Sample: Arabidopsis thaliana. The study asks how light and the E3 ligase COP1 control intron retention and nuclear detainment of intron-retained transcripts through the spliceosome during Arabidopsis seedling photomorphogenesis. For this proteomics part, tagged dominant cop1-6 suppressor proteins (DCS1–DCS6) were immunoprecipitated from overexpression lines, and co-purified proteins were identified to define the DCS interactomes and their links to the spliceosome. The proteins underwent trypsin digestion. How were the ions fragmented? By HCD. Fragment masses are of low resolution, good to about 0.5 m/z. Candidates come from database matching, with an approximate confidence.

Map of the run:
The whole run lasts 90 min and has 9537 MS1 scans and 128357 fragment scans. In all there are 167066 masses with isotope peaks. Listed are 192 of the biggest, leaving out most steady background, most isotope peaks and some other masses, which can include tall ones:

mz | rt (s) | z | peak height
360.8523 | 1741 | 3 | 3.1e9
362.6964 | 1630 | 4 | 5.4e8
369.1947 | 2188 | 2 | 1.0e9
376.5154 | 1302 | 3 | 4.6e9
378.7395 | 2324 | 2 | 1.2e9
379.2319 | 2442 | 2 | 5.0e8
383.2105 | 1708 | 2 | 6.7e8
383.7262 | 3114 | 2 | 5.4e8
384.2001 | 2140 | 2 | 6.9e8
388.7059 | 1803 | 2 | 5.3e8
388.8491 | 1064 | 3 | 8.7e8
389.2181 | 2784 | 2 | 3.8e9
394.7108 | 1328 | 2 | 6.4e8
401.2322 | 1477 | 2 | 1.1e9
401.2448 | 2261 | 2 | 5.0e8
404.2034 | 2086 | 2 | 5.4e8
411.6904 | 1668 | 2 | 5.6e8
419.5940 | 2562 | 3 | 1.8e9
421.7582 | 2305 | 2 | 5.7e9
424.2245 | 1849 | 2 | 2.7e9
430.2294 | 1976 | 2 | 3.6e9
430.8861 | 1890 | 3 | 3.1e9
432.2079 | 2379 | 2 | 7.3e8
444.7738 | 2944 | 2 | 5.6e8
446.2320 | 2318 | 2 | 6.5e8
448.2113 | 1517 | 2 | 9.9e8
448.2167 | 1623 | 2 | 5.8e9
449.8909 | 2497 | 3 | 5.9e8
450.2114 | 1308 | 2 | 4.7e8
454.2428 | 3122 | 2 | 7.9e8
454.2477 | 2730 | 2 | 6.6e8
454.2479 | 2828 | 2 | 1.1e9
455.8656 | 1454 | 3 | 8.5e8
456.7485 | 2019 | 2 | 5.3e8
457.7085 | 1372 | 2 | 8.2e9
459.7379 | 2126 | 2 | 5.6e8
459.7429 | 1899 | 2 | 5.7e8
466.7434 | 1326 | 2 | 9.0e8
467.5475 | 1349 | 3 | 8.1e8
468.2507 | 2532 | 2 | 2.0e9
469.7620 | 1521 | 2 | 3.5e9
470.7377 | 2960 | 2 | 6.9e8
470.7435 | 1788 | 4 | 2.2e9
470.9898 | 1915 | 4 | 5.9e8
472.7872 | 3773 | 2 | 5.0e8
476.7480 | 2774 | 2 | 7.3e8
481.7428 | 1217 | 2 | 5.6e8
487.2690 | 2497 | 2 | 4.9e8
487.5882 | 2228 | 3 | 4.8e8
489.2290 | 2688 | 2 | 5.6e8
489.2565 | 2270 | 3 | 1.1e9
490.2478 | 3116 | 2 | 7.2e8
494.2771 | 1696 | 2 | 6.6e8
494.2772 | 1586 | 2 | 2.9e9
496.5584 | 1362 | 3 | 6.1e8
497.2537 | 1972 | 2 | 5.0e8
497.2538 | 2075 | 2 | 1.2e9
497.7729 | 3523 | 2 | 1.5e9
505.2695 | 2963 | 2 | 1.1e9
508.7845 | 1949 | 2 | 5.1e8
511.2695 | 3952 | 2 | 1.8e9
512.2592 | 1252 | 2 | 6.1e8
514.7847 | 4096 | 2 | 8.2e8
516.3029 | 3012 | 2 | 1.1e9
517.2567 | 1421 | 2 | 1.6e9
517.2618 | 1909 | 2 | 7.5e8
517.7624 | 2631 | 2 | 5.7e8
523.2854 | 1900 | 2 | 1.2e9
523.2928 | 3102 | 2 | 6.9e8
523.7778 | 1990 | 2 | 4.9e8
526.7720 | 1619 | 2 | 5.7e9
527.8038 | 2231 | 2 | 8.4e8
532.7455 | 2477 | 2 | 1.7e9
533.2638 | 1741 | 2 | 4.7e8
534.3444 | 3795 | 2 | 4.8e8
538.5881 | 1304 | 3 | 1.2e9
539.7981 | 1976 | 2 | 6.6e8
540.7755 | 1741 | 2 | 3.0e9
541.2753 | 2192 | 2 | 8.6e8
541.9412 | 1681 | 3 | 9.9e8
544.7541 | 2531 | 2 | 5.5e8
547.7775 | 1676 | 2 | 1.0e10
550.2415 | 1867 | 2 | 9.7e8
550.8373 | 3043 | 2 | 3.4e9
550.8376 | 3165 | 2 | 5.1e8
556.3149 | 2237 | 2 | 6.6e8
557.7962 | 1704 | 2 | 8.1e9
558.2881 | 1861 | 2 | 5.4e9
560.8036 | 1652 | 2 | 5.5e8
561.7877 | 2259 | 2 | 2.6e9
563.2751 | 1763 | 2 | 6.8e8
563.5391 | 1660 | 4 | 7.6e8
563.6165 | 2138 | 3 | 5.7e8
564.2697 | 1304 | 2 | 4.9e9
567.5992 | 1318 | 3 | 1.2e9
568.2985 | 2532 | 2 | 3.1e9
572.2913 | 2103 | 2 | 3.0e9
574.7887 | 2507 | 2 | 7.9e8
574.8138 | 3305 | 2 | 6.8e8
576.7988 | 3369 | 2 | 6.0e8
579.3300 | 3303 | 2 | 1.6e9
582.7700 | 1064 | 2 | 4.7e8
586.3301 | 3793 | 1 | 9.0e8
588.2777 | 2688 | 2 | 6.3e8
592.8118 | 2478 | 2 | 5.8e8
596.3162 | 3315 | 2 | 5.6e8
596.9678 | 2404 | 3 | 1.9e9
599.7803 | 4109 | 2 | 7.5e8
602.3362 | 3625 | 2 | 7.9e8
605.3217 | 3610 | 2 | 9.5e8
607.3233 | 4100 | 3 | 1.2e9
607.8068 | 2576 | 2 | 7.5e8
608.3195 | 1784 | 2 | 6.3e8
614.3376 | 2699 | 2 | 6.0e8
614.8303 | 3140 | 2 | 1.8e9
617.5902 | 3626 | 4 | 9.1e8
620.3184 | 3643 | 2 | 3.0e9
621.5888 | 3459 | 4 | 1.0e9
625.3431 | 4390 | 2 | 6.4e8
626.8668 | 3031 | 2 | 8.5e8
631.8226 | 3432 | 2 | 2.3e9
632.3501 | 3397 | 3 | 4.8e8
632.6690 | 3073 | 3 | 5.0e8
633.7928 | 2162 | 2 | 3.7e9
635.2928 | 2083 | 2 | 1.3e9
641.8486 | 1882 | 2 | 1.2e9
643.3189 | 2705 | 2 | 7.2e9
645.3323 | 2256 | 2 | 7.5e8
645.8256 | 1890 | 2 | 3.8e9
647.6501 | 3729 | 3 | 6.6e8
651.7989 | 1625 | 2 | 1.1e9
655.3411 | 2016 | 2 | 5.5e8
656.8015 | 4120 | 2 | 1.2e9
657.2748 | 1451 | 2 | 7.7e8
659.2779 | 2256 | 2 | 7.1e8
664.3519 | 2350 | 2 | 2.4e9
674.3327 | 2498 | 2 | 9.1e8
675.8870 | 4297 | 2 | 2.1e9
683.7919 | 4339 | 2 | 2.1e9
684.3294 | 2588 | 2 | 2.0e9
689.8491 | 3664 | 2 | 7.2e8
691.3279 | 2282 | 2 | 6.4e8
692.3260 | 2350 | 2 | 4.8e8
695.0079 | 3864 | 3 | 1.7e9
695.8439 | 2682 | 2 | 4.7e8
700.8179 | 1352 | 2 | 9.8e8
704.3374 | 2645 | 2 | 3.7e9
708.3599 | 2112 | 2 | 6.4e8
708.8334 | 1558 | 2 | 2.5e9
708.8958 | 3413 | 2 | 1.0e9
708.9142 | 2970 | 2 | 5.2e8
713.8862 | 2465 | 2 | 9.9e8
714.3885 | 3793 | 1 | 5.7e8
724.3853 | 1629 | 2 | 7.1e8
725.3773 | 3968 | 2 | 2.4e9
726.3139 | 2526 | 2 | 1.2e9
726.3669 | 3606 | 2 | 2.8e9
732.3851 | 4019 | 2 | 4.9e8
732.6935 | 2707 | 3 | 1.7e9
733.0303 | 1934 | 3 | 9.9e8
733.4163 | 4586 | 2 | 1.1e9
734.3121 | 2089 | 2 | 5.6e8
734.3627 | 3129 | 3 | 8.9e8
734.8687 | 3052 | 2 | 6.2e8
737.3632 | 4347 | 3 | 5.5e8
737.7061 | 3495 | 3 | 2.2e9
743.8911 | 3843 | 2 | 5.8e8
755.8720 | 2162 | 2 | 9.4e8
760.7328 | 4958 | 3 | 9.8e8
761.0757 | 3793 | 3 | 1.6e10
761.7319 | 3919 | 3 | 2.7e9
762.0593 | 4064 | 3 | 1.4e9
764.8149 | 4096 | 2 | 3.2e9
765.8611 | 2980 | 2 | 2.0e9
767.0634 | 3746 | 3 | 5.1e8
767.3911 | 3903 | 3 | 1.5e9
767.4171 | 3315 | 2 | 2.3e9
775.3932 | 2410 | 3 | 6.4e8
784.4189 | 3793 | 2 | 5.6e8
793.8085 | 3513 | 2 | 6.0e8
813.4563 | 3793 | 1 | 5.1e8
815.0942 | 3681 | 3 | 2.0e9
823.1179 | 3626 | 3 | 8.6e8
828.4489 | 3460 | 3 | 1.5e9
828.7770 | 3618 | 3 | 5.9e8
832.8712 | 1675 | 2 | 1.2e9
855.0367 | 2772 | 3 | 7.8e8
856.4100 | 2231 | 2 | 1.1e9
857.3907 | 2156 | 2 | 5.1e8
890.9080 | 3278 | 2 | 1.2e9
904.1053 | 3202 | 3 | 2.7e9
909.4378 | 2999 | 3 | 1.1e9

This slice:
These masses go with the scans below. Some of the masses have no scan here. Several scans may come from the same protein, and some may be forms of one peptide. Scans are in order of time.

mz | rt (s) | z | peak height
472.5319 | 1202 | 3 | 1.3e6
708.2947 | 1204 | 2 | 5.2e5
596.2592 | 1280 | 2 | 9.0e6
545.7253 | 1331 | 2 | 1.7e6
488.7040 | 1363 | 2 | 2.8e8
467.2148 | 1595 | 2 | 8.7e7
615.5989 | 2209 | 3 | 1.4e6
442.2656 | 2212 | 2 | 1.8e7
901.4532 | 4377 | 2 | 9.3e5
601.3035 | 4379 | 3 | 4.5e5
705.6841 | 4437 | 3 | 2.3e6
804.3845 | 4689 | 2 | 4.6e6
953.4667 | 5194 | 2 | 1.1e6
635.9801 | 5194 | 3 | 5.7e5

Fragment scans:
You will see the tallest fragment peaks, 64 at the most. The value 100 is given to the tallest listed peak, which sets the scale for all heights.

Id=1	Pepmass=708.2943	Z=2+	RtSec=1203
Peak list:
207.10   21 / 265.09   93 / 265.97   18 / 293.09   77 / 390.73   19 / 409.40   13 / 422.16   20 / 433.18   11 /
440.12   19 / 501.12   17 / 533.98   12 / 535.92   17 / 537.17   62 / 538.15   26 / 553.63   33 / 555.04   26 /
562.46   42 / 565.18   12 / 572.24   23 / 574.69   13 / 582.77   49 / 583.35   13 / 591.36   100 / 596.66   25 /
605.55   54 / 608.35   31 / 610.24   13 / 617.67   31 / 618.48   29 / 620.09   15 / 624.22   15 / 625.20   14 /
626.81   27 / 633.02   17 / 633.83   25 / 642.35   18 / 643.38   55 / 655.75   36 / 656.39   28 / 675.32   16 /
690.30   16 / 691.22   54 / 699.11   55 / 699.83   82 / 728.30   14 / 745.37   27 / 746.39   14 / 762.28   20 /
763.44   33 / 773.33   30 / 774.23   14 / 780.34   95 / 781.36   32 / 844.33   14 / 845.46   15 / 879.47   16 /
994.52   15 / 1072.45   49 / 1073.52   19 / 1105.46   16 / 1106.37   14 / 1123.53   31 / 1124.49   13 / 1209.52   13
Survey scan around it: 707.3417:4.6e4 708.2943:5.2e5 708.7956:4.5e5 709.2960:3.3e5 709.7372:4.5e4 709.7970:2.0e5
Matched peaks:
ion	m/z
y2+ +TS	207.10
y5+ +NNH	572.24
y6+ +A	643.38
y7+ +H	780.34
y7++	390.73
y8+ +V	879.47
y9+ +D	994.52
y10+ +E	1123.53
y10++	562.46
y11++ +E	626.81
b2+ +YE	293.09
b3+ +E	422.16
b4+ +D	537.17
b6+ +VH	773.33
b7+ +A	844.33
b9+ +NN	1072.45
b10+ +H	1209.52
b11++ +T	655.75
y10-H2O+	1105.46
a2+	265.09
a6+	745.37
y4-H2O+ or y8++	440.12
prec-H2O++	699.11
b4+ isotope	538.15
b6+ isotope	774.23
y7+ isotope	781.36
b9+ isotope	1073.52
y10-H2O+ isotope	1106.37
y10+ isotope	1124.49
Interpretation: YEEDVHANNHTS
Probability correct: 0.99

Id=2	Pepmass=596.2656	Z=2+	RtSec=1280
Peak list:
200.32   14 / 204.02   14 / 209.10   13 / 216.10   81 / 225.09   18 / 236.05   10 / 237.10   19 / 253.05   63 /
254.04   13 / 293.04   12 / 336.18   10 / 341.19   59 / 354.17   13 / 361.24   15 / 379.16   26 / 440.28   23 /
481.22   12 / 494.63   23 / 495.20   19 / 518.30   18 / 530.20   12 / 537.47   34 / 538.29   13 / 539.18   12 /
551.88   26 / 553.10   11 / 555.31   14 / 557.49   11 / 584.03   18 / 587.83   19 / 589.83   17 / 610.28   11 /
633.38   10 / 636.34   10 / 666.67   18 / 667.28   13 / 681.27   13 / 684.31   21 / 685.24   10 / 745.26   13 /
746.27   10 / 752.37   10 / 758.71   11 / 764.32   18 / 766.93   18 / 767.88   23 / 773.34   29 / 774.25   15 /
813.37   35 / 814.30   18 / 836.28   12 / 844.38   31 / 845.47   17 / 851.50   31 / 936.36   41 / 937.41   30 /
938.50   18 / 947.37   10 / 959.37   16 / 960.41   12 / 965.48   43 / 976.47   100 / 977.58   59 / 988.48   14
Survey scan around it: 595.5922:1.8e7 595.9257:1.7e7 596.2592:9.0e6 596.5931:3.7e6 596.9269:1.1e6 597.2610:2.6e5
Matched peaks:
ion	m/z
y2+ +AN	204.02
y3+ +H	341.19
y4+ +V	440.28
y5+ +D	555.31
y6+ +E	684.31
y7+ +E	813.37
y8+ +Y	976.47
b2+ +SK	216.10
b3+ +Y	379.16
b6+ +EED	752.37
b7+ +V	851.50
b8+ +H	988.48
y6-NH3+	667.28
y8-NH3+	959.37
b3-H2O+	361.24
y6+ isotope	685.24
y7+ isotope	814.30
y8-NH3+ isotope	960.41
y8+ isotope	977.58
Interpretation: SKYEEDVHAN
Probability correct: 0.99

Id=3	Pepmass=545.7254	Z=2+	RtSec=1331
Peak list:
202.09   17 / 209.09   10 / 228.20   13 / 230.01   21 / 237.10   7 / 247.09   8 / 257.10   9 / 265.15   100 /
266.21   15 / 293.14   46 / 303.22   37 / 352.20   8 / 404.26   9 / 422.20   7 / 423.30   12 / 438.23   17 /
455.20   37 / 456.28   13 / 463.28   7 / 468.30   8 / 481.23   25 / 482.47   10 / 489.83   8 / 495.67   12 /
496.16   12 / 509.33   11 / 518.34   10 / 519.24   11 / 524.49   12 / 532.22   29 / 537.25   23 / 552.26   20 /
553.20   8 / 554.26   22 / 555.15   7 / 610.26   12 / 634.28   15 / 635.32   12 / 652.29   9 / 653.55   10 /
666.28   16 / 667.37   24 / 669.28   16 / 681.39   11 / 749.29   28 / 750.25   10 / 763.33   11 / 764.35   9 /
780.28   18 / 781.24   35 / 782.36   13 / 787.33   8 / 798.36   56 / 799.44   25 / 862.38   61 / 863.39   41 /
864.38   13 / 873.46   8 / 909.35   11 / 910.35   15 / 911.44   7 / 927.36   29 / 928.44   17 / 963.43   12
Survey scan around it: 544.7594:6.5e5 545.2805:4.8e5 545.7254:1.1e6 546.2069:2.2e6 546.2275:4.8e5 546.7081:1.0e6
Relative to scan 1, the neutral mass is about 325.14 Da lighter. Recurring here: that scan's b2+ and b3+. Moved by the same mass, divided by the ion's charge: scan 1's y5+ to 247.09 (y2+ here), y7+ to 455.20 (y4+ here), y7++ to 228.20 (y4++ here), y8+ to 554.26 (y5+ here), y9+ to 669.28 (y6+ here).
Matched peaks:
ion	m/z
y2+ +NN	247.09
y4+ +HA	455.20
y4++	228.20
y5+ +V	554.26
y6+ +D	669.28
y7+ +E	798.36
y8+ +E	927.36
b2+ +YE	293.14
b3+ +E	422.20
y6-NH3+	652.29
y7-H2O+	780.28
y8-H2O+	909.35
y8-NH3+	910.35
b4-H2O+	519.24
a2+	265.15
y4+ isotope	456.28
y5+ isotope	555.15
y7+ isotope	799.44
y8-NH3+ isotope	911.44
y8+ isotope	928.44
Interpretation: YEEDVHANN
Probability correct: 0.99

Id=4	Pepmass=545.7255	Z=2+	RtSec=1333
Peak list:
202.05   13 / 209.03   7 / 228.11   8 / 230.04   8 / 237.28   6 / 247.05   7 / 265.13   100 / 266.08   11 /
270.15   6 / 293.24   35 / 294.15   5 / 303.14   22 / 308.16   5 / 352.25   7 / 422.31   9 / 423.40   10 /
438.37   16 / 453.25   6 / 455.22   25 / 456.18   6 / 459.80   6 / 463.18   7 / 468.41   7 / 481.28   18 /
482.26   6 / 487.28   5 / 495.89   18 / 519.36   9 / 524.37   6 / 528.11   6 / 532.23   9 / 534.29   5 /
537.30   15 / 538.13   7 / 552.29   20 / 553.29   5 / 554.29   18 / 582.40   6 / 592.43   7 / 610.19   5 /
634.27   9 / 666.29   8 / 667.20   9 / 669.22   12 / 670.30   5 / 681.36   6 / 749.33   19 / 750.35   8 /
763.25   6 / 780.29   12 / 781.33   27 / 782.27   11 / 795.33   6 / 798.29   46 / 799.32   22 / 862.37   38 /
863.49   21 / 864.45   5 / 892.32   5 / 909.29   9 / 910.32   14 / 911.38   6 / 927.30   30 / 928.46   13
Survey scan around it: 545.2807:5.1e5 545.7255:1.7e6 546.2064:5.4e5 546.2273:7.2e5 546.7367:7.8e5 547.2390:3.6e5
Same precursor as scan 3 and at about the same time. The peaks in common include that scan's b3+, y2+, y4+, y4++, y5+, y6+, y7+ and y8+.
Matched peaks:
ion	m/z
y2+ +NN	247.05
y4+ +HA	455.22
y4++	228.11
y5+ +V	554.29
y6+ +D	669.22
y7+ +E	798.29
y8+ +E	927.30
b2+ +YE	293.24
b3+ +E	422.31
y2-NH3+	230.04
y7-H2O+	780.29
y7-NH3+	781.33
y8-H2O+	909.29
y8-NH3+	910.32
a2+	265.13
y4+ isotope	456.18
y6+ isotope	670.30
y7-NH3+ isotope	782.27
y7+ isotope	799.32
y8-NH3+ isotope	911.38
y8+ isotope	928.46
Interpretation: YEEDVHANN
Probability correct: 0.99

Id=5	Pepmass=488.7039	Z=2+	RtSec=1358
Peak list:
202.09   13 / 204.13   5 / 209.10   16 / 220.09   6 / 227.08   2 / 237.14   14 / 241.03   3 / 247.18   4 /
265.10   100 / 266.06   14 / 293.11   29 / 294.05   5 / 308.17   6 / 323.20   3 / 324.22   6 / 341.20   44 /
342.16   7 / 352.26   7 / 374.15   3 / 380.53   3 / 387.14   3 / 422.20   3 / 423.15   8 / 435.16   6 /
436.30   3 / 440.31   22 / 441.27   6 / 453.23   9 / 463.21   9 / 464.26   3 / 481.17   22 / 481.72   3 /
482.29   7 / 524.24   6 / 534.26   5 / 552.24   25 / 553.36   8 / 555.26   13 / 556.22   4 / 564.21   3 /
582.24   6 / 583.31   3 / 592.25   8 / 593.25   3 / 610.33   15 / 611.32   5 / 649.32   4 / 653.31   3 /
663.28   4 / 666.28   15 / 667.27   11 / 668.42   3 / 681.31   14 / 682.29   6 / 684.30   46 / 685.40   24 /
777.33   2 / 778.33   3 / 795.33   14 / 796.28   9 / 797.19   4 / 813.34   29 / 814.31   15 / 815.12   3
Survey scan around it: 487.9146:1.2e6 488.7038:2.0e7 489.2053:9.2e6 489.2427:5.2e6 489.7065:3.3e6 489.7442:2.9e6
Relative to scan 3, the neutral mass is about 114.04 Da lighter. Recurring here: that scan's b2+ and b3+. Moved by the same mass: that scan's y4+ to 341.20 (y3+ here), y5+ to 440.31 (y4+ here), y6+ to 555.26 (y5+ here), y7+ to 684.30 (y6+ here), y8+ to 813.34 (y7+ here).
Matched peaks:
ion	m/z
y2+ +AN	204.13
y3+ +H	341.20
y4+ +V	440.31
y5+ +D	555.26
y6+ +E	684.30
y7+ +E	813.34
b2+ +YE	293.11
b3+ +E	422.20
y3-H2O+	323.20
y3-NH3+	324.22
y6-H2O+	666.28
y7-H2O+	795.33
a2+	265.10
y4+ isotope	441.27
y5+ isotope	556.22
y6+ isotope	685.40
y7+ isotope	814.31
Interpretation: YEEDVHAN
Probability correct: 0.99

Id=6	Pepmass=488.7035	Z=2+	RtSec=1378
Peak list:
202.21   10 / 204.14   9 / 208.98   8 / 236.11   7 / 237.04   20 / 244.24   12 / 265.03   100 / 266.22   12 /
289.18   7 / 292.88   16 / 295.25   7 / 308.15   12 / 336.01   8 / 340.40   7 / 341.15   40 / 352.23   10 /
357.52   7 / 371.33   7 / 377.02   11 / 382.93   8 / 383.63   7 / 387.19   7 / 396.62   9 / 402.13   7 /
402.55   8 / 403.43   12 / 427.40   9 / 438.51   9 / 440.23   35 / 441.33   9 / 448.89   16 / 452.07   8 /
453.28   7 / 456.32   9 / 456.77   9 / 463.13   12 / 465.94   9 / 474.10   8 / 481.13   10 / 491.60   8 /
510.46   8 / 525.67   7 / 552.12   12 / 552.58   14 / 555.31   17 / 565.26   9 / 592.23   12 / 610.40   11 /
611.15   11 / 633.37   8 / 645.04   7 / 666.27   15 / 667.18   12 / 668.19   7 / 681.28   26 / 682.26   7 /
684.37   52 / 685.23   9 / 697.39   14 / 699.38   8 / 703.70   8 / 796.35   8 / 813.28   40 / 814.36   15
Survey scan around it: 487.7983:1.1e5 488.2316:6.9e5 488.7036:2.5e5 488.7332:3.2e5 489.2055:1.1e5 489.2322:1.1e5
Same precursor as scan 5 and at about the same time. Recurring here: scan 5's y2+, y3+, y4+, y5+, y6+ and y7+.
Matched peaks:
ion	m/z
y2+ +AN	204.14
y3+ +H	341.15
y4+ +V	440.23
y5+ +D	555.31
y6+ +E	684.37
y7+ +E	813.28
y6-H2O+	666.27
y7-NH3+	796.35
a2+	265.03
y4+ isotope	441.33
y6+ isotope	685.23
y7+ isotope	814.36
Interpretation: YEEDVHAN
Probability correct: 0.99

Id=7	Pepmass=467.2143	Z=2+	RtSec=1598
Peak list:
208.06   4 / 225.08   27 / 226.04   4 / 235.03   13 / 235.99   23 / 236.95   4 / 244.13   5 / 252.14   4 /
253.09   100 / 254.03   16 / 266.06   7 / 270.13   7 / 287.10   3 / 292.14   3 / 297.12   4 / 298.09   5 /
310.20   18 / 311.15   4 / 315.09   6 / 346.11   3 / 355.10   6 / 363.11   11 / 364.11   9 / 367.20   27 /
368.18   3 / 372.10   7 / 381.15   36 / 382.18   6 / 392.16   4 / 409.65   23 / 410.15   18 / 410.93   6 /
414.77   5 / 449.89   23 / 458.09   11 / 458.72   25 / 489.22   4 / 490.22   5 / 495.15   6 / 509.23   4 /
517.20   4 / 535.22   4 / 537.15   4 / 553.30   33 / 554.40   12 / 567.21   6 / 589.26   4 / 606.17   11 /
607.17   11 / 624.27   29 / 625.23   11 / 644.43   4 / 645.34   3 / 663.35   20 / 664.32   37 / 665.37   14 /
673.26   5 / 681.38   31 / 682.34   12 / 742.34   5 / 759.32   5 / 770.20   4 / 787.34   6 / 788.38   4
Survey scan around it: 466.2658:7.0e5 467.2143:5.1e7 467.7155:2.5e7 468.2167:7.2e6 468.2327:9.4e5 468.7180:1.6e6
Matched peaks:
ion	m/z
y2+ +YK	310.20
y3+ +G	367.20
y4+ +W	553.30
y5+ +Q	681.38
y6++ +H	409.65
b2+ +DH	253.09
b3+ +Q	381.15
b4+ +W	567.21
b5+ +G	624.27
b6+ +Y	787.34
y2-H2O+	292.14
y5-H2O+	663.35
y5-NH3+	664.32
b2-H2O+	235.03
b3-H2O+	363.11
b5-H2O+	606.17
b6-NH3+	770.20
a2+	225.08
a6+	759.32
prec-H2O++	458.09
y3+ isotope	368.18
b3+ isotope	382.18
y4+ isotope	554.40
b5+ isotope	625.23
y5-NH3+ isotope	665.37
y5+ isotope	682.34
b6+ isotope	788.38
Interpretation: DHQWGYK
Probability correct: 0.99

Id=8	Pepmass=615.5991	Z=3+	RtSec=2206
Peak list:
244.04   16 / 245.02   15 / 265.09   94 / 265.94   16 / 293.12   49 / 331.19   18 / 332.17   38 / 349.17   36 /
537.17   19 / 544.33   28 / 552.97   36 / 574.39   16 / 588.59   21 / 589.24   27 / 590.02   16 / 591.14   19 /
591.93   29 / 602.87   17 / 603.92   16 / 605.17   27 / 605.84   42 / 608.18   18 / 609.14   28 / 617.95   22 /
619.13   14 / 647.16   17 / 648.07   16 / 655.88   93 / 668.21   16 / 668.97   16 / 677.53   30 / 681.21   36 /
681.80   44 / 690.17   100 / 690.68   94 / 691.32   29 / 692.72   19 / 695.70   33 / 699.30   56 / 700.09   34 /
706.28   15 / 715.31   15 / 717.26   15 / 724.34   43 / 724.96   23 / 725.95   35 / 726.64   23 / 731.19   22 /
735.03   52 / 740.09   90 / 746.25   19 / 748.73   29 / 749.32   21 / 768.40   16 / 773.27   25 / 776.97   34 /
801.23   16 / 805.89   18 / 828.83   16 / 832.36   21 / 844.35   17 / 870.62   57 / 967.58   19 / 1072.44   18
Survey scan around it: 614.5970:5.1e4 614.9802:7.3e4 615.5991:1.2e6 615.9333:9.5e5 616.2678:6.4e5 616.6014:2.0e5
Relative to scan 1, the neutral mass is about 429.20 Da heavier. Shared peaks include scan 1's b2+, b7+ and b11++. Shifted by that mass, divided by the ion's charge: scan 1's y10++ to 776.97 (y14++ here).
Matched peaks:
ion	m/z
y3+ +WGS	349.17
y14++	776.97
b2+ +YE	293.12
b7+	844.35
b11++	655.88
b12++ +S	699.30
b13++ +V	748.73
b15++ +WG	870.62
y3-H2O+	331.19
a2+	265.09
b10++ or y11++	605.17
y7+ or b6+	773.27
y10+ or b9+	1072.44
Interpretation: YEEDVHANNHTSVWGS
Probability correct: 0.99

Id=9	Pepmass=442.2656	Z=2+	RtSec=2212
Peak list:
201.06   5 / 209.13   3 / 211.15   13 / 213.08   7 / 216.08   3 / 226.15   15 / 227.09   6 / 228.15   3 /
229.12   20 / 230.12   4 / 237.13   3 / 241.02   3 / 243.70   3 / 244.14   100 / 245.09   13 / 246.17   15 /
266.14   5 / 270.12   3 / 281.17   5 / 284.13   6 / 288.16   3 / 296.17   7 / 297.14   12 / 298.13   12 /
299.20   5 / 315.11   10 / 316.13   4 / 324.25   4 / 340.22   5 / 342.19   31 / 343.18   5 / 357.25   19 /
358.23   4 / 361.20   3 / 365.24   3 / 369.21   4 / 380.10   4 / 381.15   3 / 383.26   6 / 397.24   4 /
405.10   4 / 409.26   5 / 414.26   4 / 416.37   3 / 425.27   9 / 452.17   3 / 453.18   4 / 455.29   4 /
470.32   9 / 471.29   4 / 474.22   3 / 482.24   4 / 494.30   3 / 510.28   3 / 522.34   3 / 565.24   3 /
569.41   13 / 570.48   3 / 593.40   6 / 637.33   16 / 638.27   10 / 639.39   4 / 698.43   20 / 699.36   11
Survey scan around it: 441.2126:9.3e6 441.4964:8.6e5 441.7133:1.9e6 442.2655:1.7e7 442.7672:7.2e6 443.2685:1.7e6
Matched peaks:
ion	m/z
y2+ +PK	244.14
y3+ +L	357.25
y4+ +I	470.32
y5+ +V	569.41
y6+ +E	698.43
b3+ +GQE	315.11
b4+ +V	414.26
y2-H2O+	226.15
y3-NH3+	340.22
b3-H2O+	297.14
b3-NH3+	298.13
b4-NH3+	397.24
b5-NH3+	510.28
y3+ isotope	358.23
y5+ isotope	570.48
y6+ isotope	699.36
Interpretation: GQEVILPK
Probability correct: 0.50
Runners-up: GQEVIIPK (0.50)
Leucine and isoleucine cannot be told apart here.

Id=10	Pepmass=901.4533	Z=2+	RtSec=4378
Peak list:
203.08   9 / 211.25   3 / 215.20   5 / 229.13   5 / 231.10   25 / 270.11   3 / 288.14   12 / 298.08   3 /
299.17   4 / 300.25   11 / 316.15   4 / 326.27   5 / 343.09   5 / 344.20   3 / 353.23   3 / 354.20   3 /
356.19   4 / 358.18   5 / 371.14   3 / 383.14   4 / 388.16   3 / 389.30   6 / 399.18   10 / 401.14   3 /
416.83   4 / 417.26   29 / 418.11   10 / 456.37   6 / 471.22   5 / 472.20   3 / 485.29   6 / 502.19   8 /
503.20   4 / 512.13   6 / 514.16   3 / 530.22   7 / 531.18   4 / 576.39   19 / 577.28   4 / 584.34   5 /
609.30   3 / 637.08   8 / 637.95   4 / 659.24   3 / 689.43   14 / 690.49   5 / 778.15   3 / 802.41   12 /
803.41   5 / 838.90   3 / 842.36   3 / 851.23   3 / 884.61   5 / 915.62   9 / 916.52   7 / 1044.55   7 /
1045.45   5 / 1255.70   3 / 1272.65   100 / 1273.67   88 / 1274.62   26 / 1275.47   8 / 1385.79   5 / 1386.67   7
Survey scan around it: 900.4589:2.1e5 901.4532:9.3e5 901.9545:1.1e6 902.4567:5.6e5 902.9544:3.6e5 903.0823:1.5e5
Matched peaks:
ion	m/z
y5+	576.39
y6+ +L	689.43
y7+ +L	802.41
y8+ +L	915.62
y9+ +E	1044.55
y11+ +PM	1272.65
y12+ +I	1385.79
b2+ +TE	231.10
b3+ +G	288.14
b4+ +E	417.26
b5+ +I	530.22
b3-H2O+	270.11
b4-H2O+	399.18
b6-H2O+	609.30
a2+	203.08
a4+	389.30
b4+ isotope	418.11
y5+ isotope	577.28
y6+ isotope	690.49
y7+ isotope	803.41
y9+ isotope	1045.45
y11+ isotope	1273.67
Interpretation: TEGEIPMELLLGQSER
Probability correct: 0.99

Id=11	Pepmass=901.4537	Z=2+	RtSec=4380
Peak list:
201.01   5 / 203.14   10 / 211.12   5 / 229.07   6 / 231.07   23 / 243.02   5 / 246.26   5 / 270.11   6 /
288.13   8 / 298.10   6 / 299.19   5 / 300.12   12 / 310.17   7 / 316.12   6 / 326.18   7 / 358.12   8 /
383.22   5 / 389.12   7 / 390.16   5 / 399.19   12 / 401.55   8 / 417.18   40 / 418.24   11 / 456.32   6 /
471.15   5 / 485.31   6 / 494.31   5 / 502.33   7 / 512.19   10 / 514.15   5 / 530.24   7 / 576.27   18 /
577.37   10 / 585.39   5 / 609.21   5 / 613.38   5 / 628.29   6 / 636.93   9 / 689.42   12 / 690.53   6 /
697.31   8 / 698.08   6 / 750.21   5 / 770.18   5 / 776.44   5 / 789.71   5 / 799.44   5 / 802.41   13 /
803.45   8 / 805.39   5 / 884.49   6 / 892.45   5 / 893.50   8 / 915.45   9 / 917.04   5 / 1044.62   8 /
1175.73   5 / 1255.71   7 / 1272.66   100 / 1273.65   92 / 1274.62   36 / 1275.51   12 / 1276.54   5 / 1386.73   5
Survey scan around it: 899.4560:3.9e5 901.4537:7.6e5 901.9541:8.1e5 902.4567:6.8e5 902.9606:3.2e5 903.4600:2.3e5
Same precursor as scan 10 and at about the same time. Shared peaks include that scan's b4+, b5+, y5+, y6+, y7+, y8+, y9+ and y11+.
Matched peaks:
ion	m/z
y5+	576.27
y6+ +L	689.42
y7+ +L	802.41
y8+ +L	915.45
y9+ +E	1044.62
y10+ +M	1175.73
y11+ +P	1272.66
y11++	636.93
b2+ +TE	231.07
b3+ +G	288.13
b4+ +E	417.18
b5+ +I	530.24
b3-H2O+	270.11
b4-H2O+	399.19
b5-H2O+	512.19
b6-H2O+	609.21
a2+	203.14
a4+	389.12
prec-H2O++	892.45
b4+ isotope	418.24
y6+ isotope	690.53
y7+ isotope	803.45
y11+ isotope	1273.65
Interpretation: TEGEIPMELLLGQSER
Probability correct: 0.99

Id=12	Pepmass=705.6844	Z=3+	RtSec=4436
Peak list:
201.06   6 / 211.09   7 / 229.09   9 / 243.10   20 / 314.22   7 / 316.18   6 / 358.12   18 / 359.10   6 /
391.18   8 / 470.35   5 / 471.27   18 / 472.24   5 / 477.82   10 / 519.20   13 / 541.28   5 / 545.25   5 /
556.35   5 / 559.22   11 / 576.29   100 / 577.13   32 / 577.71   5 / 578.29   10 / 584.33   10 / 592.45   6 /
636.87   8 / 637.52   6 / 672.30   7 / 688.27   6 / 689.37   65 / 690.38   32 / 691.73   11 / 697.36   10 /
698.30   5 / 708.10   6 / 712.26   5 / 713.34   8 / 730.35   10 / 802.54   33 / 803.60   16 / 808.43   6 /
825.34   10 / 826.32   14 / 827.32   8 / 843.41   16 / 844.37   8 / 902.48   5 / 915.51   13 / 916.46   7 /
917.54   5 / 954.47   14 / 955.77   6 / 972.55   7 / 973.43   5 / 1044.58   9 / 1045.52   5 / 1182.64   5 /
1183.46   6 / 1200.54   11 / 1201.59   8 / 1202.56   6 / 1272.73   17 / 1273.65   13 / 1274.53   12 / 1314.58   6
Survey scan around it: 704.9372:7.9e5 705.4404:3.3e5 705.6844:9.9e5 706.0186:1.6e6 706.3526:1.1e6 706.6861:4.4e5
Compared with scan 11, the neutral mass is about 313.14 Da heavier. Recurring here: that scan's y5+, y6+, y7+, y8+, y9+, y11+ and y11++. Moved by the same mass: that scan's b4+ to 730.35 (b8+ here), b5+ to 843.41 (b9+ here).
Matched peaks:
ion	m/z
y3+ +SER	391.18
y4+ +Q	519.20
y5+ +G	576.29
y6+ +L	689.37
y7+ +L	802.54
y8+ +L	915.51
y9+ +E	1044.58
y11+ +PM	1272.73
y11++	636.87
y18++	972.55
b3+ +GNA	243.10
b4+ +A	314.22
b8+	730.35
b9+ +I	843.41
b12+ +PME	1200.54
y5-NH3+	559.22
y6-NH3+	672.30
b7-NH3+	584.33
b8-H2O+	712.26
b9-H2O+	825.34
b9-NH3+	826.32
b12-NH3+	1183.46
y5+ isotope	577.13
y6+ isotope	690.38
y7+ isotope	803.60
b9-NH3+ isotope	827.32
b9+ isotope	844.37
y8+ isotope	916.46
y9+ isotope	1045.52
b12+ isotope	1201.59
y11+ isotope	1273.65
Interpretation: GNAATEGEIPMELLLGQSER
Probability correct: 0.99

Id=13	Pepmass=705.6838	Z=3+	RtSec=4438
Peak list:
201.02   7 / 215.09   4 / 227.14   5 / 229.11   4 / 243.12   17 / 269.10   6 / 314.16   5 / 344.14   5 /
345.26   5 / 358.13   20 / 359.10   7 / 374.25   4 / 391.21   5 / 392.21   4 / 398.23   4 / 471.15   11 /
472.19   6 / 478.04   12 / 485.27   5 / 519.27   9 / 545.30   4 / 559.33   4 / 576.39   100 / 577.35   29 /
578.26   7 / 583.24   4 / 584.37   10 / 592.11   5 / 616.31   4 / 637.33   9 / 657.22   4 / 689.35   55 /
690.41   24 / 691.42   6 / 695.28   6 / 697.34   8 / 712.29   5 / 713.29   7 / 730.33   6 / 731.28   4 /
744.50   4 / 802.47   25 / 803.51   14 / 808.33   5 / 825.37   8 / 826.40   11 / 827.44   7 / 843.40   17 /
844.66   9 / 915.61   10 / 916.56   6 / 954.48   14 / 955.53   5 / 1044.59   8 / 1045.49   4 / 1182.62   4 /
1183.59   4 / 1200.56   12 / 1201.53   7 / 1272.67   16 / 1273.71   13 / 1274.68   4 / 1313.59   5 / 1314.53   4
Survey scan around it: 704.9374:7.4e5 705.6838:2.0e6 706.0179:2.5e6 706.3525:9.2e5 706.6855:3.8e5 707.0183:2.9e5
The same precursor as scan 12 and at about the same time. Recurring here: that scan's y4+, y5+, y6+, y7+, y8+, y9+, y11+ and y11++.
Matched peaks:
ion	m/z
y3+ +SER	391.21
y4+ +Q	519.27
y5+ +G	576.39
y6+ +L	689.35
y6++	345.26
y7+ +L	802.47
y8+ +L	915.61
y9+ +E	1044.59
y11+ +PM	1272.67
y11++	637.33
b3+ +GNA	243.12
b4+ +A	314.16
b8+	730.33
b9+ +I	843.40
b10++ +P	471.15
b12+ +ME	1200.56
b13+ +L	1313.59
y3-NH3+	374.25
y5-NH3+	559.33
b5-NH3+	398.23
b7-H2O+	583.24
b8-H2O+	712.29
b8-NH3+	713.29
b9-H2O+	825.37
b9-NH3+	826.40
b12-H2O+	1182.62
a3+	215.09
y5+ isotope	577.35
y6+ isotope	690.41
b8+ isotope	731.28
y7+ isotope	803.51
b9-NH3+ isotope	827.44
y8+ isotope	916.56
y9+ isotope	1045.49
b12-H2O+ isotope	1183.59
b12+ isotope	1201.53
y11+ isotope	1273.71
b13+ isotope	1314.53
Interpretation: GNAATEGEIPMELLLGQSER
Probability correct: 0.99

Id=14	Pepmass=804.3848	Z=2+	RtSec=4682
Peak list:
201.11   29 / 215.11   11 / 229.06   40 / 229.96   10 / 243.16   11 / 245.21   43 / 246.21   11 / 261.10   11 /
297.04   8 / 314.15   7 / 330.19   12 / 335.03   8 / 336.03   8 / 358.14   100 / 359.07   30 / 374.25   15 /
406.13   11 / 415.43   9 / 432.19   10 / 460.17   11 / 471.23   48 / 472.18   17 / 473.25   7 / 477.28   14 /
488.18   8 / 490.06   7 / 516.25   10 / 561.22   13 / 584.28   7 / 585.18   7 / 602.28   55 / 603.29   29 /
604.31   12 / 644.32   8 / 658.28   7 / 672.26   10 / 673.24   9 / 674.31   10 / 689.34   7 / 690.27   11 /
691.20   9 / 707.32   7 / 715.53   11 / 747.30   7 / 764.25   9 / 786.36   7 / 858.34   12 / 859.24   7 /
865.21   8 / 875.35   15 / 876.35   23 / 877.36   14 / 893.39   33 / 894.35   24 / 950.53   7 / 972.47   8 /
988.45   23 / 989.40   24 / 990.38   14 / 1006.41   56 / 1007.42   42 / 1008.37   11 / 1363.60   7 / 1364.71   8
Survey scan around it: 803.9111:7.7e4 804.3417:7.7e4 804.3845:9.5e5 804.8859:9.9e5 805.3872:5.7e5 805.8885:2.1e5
Matched peaks:
ion	m/z
y2+ +LL	245.21
y3+ +E	374.25
y5+ +PM	602.28
y6+ +I	715.53
b3+ +YGN	335.03
b4+ +A	406.13
b5+ +A	477.28
b7+ +TE	707.32
b8+ +G	764.25
b9+ +E	893.39
b10+ +I	1006.41
b13+ +PME	1363.60
y4-NH3+	488.18
y5-H2O+	584.28
b5-NH3+	460.17
b6-NH3+	561.22
b7-H2O+	689.34
b7-NH3+	690.27
b8-NH3+	747.30
b9-H2O+	875.35
b9-NH3+	876.35
b10-H2O+	988.45
b10-NH3+	989.40
y5+ isotope	603.29
b9-NH3+ isotope	877.36
b9+ isotope	894.35
b10-NH3+ isotope	990.38
b10+ isotope	1007.42
Interpretation: YGNAATEGEIPMELL
Probability correct: 0.99

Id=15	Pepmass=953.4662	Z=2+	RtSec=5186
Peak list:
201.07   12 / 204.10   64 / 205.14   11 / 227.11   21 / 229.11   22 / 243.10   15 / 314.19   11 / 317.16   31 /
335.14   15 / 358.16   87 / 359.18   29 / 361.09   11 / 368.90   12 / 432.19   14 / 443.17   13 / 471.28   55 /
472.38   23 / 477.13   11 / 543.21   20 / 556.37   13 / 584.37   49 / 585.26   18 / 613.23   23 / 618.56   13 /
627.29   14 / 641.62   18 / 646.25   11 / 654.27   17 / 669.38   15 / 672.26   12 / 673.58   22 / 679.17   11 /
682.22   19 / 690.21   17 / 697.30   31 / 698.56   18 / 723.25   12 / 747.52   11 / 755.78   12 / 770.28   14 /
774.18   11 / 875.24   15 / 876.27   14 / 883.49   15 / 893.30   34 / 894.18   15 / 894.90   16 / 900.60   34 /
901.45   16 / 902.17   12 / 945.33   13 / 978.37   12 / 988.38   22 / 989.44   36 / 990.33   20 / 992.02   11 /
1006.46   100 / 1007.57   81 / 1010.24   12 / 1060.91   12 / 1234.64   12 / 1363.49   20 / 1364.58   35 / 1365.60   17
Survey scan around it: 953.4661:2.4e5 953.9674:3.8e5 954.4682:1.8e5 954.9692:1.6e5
Against scan 14, the neutral mass is about 298.16 Da heavier. The peaks in common include that scan's b3+, b5+, b9+, b10+ and b13+. Moved by the same mass: scan 14's y2+ to 543.21 (y5+ here), y3+ to 672.26 (y6+ here), y5+ to 900.60 (y8+ here).
Matched peaks:
ion	m/z
y2+ +GQ	204.10
y3+ +L	317.16
y5+ +LL	543.21
y6+ +E	672.26
y8+ +PM	900.60
b3+ +YGN	335.14
b5+ +AA	477.13
b9+	893.30
b10+ +I	1006.46
b12+ +PM	1234.64
b13+ +E	1363.49
b7-NH3+	690.21
b9-H2O+	875.24
b10-H2O+	988.38
b10-NH3+	989.44
b9+ isotope	894.18
y8+ isotope	901.45
b10-NH3+ isotope	990.33
b10+ isotope	1007.57
Interpretation: YGNAATEGEIPMELLLGQ
Probability correct: 0.90

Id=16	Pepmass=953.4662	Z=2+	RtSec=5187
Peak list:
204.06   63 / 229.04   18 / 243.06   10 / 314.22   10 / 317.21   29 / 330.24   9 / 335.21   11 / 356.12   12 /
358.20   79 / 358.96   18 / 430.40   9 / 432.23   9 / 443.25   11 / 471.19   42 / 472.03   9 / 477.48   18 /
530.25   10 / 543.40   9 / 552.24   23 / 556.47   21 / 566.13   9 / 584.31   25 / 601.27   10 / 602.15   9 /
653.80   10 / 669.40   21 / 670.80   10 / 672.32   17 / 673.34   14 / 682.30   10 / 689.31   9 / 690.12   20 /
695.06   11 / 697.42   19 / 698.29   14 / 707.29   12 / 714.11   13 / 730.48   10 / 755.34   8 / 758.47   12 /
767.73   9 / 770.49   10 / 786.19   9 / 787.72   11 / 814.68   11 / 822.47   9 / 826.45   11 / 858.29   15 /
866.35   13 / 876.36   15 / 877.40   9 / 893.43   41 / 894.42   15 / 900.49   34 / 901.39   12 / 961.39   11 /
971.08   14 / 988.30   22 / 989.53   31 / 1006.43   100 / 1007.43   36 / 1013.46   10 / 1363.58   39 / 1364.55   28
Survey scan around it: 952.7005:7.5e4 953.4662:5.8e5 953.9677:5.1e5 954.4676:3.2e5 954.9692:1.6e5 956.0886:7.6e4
The same precursor as scan 15 and at about the same time. Shared peaks include scan 15's b9+, b10+, b13+, y2+, y3+, y5+, y6+ and y8+.
Matched peaks:
ion	m/z
y2+ +GQ	204.06
y3+ +L	317.21
y4+ +L	430.40
y5+ +L	543.40
y6+ +E	672.32
y8+ +PM	900.49
y9+ +I	1013.46
b3+ +YGN	335.21
b7+	707.29
b9+ +GE	893.43
b10+ +I	1006.43
b13+ +PME	1363.58
b7-H2O+	689.31
b9-NH3+	876.36
b9-NH3+ isotope	877.40
b9+ isotope	894.42
y8+ isotope	901.39
b10+ isotope	1007.43
b13+ isotope	1364.55
Interpretation: YGNAATEGEIPMELLLGQ
Probability correct: 0.99

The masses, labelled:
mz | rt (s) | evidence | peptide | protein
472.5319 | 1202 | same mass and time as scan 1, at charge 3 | YEEDVHANNHTS | SMP2 (or a close relative)
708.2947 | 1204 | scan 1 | YEEDVHANNHTS | SMP2 (or a close relative)
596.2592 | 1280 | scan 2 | SKYEEDVHAN | SMP2 (or a close relative)
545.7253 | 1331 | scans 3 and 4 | YEEDVHANN | SMP2 (or a close relative)
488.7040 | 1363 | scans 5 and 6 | YEEDVHAN | SMP2 (or a close relative)
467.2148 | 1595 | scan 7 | DHQWGYK | SMP2 (or a close relative)
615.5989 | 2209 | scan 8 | YEEDVHANNHTSVWGS | SMP2 (or a close relative)
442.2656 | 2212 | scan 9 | GQEVILPK (I or L uncertain) | SMP2 (or a close relative)
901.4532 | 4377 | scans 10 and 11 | TEGEIPMELLLGQSER | SMP2
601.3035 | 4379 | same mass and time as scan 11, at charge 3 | TEGEIPMELLLGQSER | SMP2
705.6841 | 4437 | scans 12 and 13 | GNAATEGEIPMELLLGQSER | SMP2
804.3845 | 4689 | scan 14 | YGNAATEGEIPMELL | SMP2
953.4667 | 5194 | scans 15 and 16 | YGNAATEGEIPMELLLGQ | SMP2
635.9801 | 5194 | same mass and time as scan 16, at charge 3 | YGNAATEGEIPMELLLGQ | SMP2

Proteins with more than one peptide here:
- Scans 1, 2, 3, 4, 5, 6, 7, 8, 9, 10, 11, 12, 13, 14, 15 and 16: 11 peptides of Pre-mRNA-splicing factor SLU7-B (SMP2, O23174). These scans cover residues 347-367, 380-405 and 409-415 of its 536 residues. 7 of the peptides could also come from a close relative.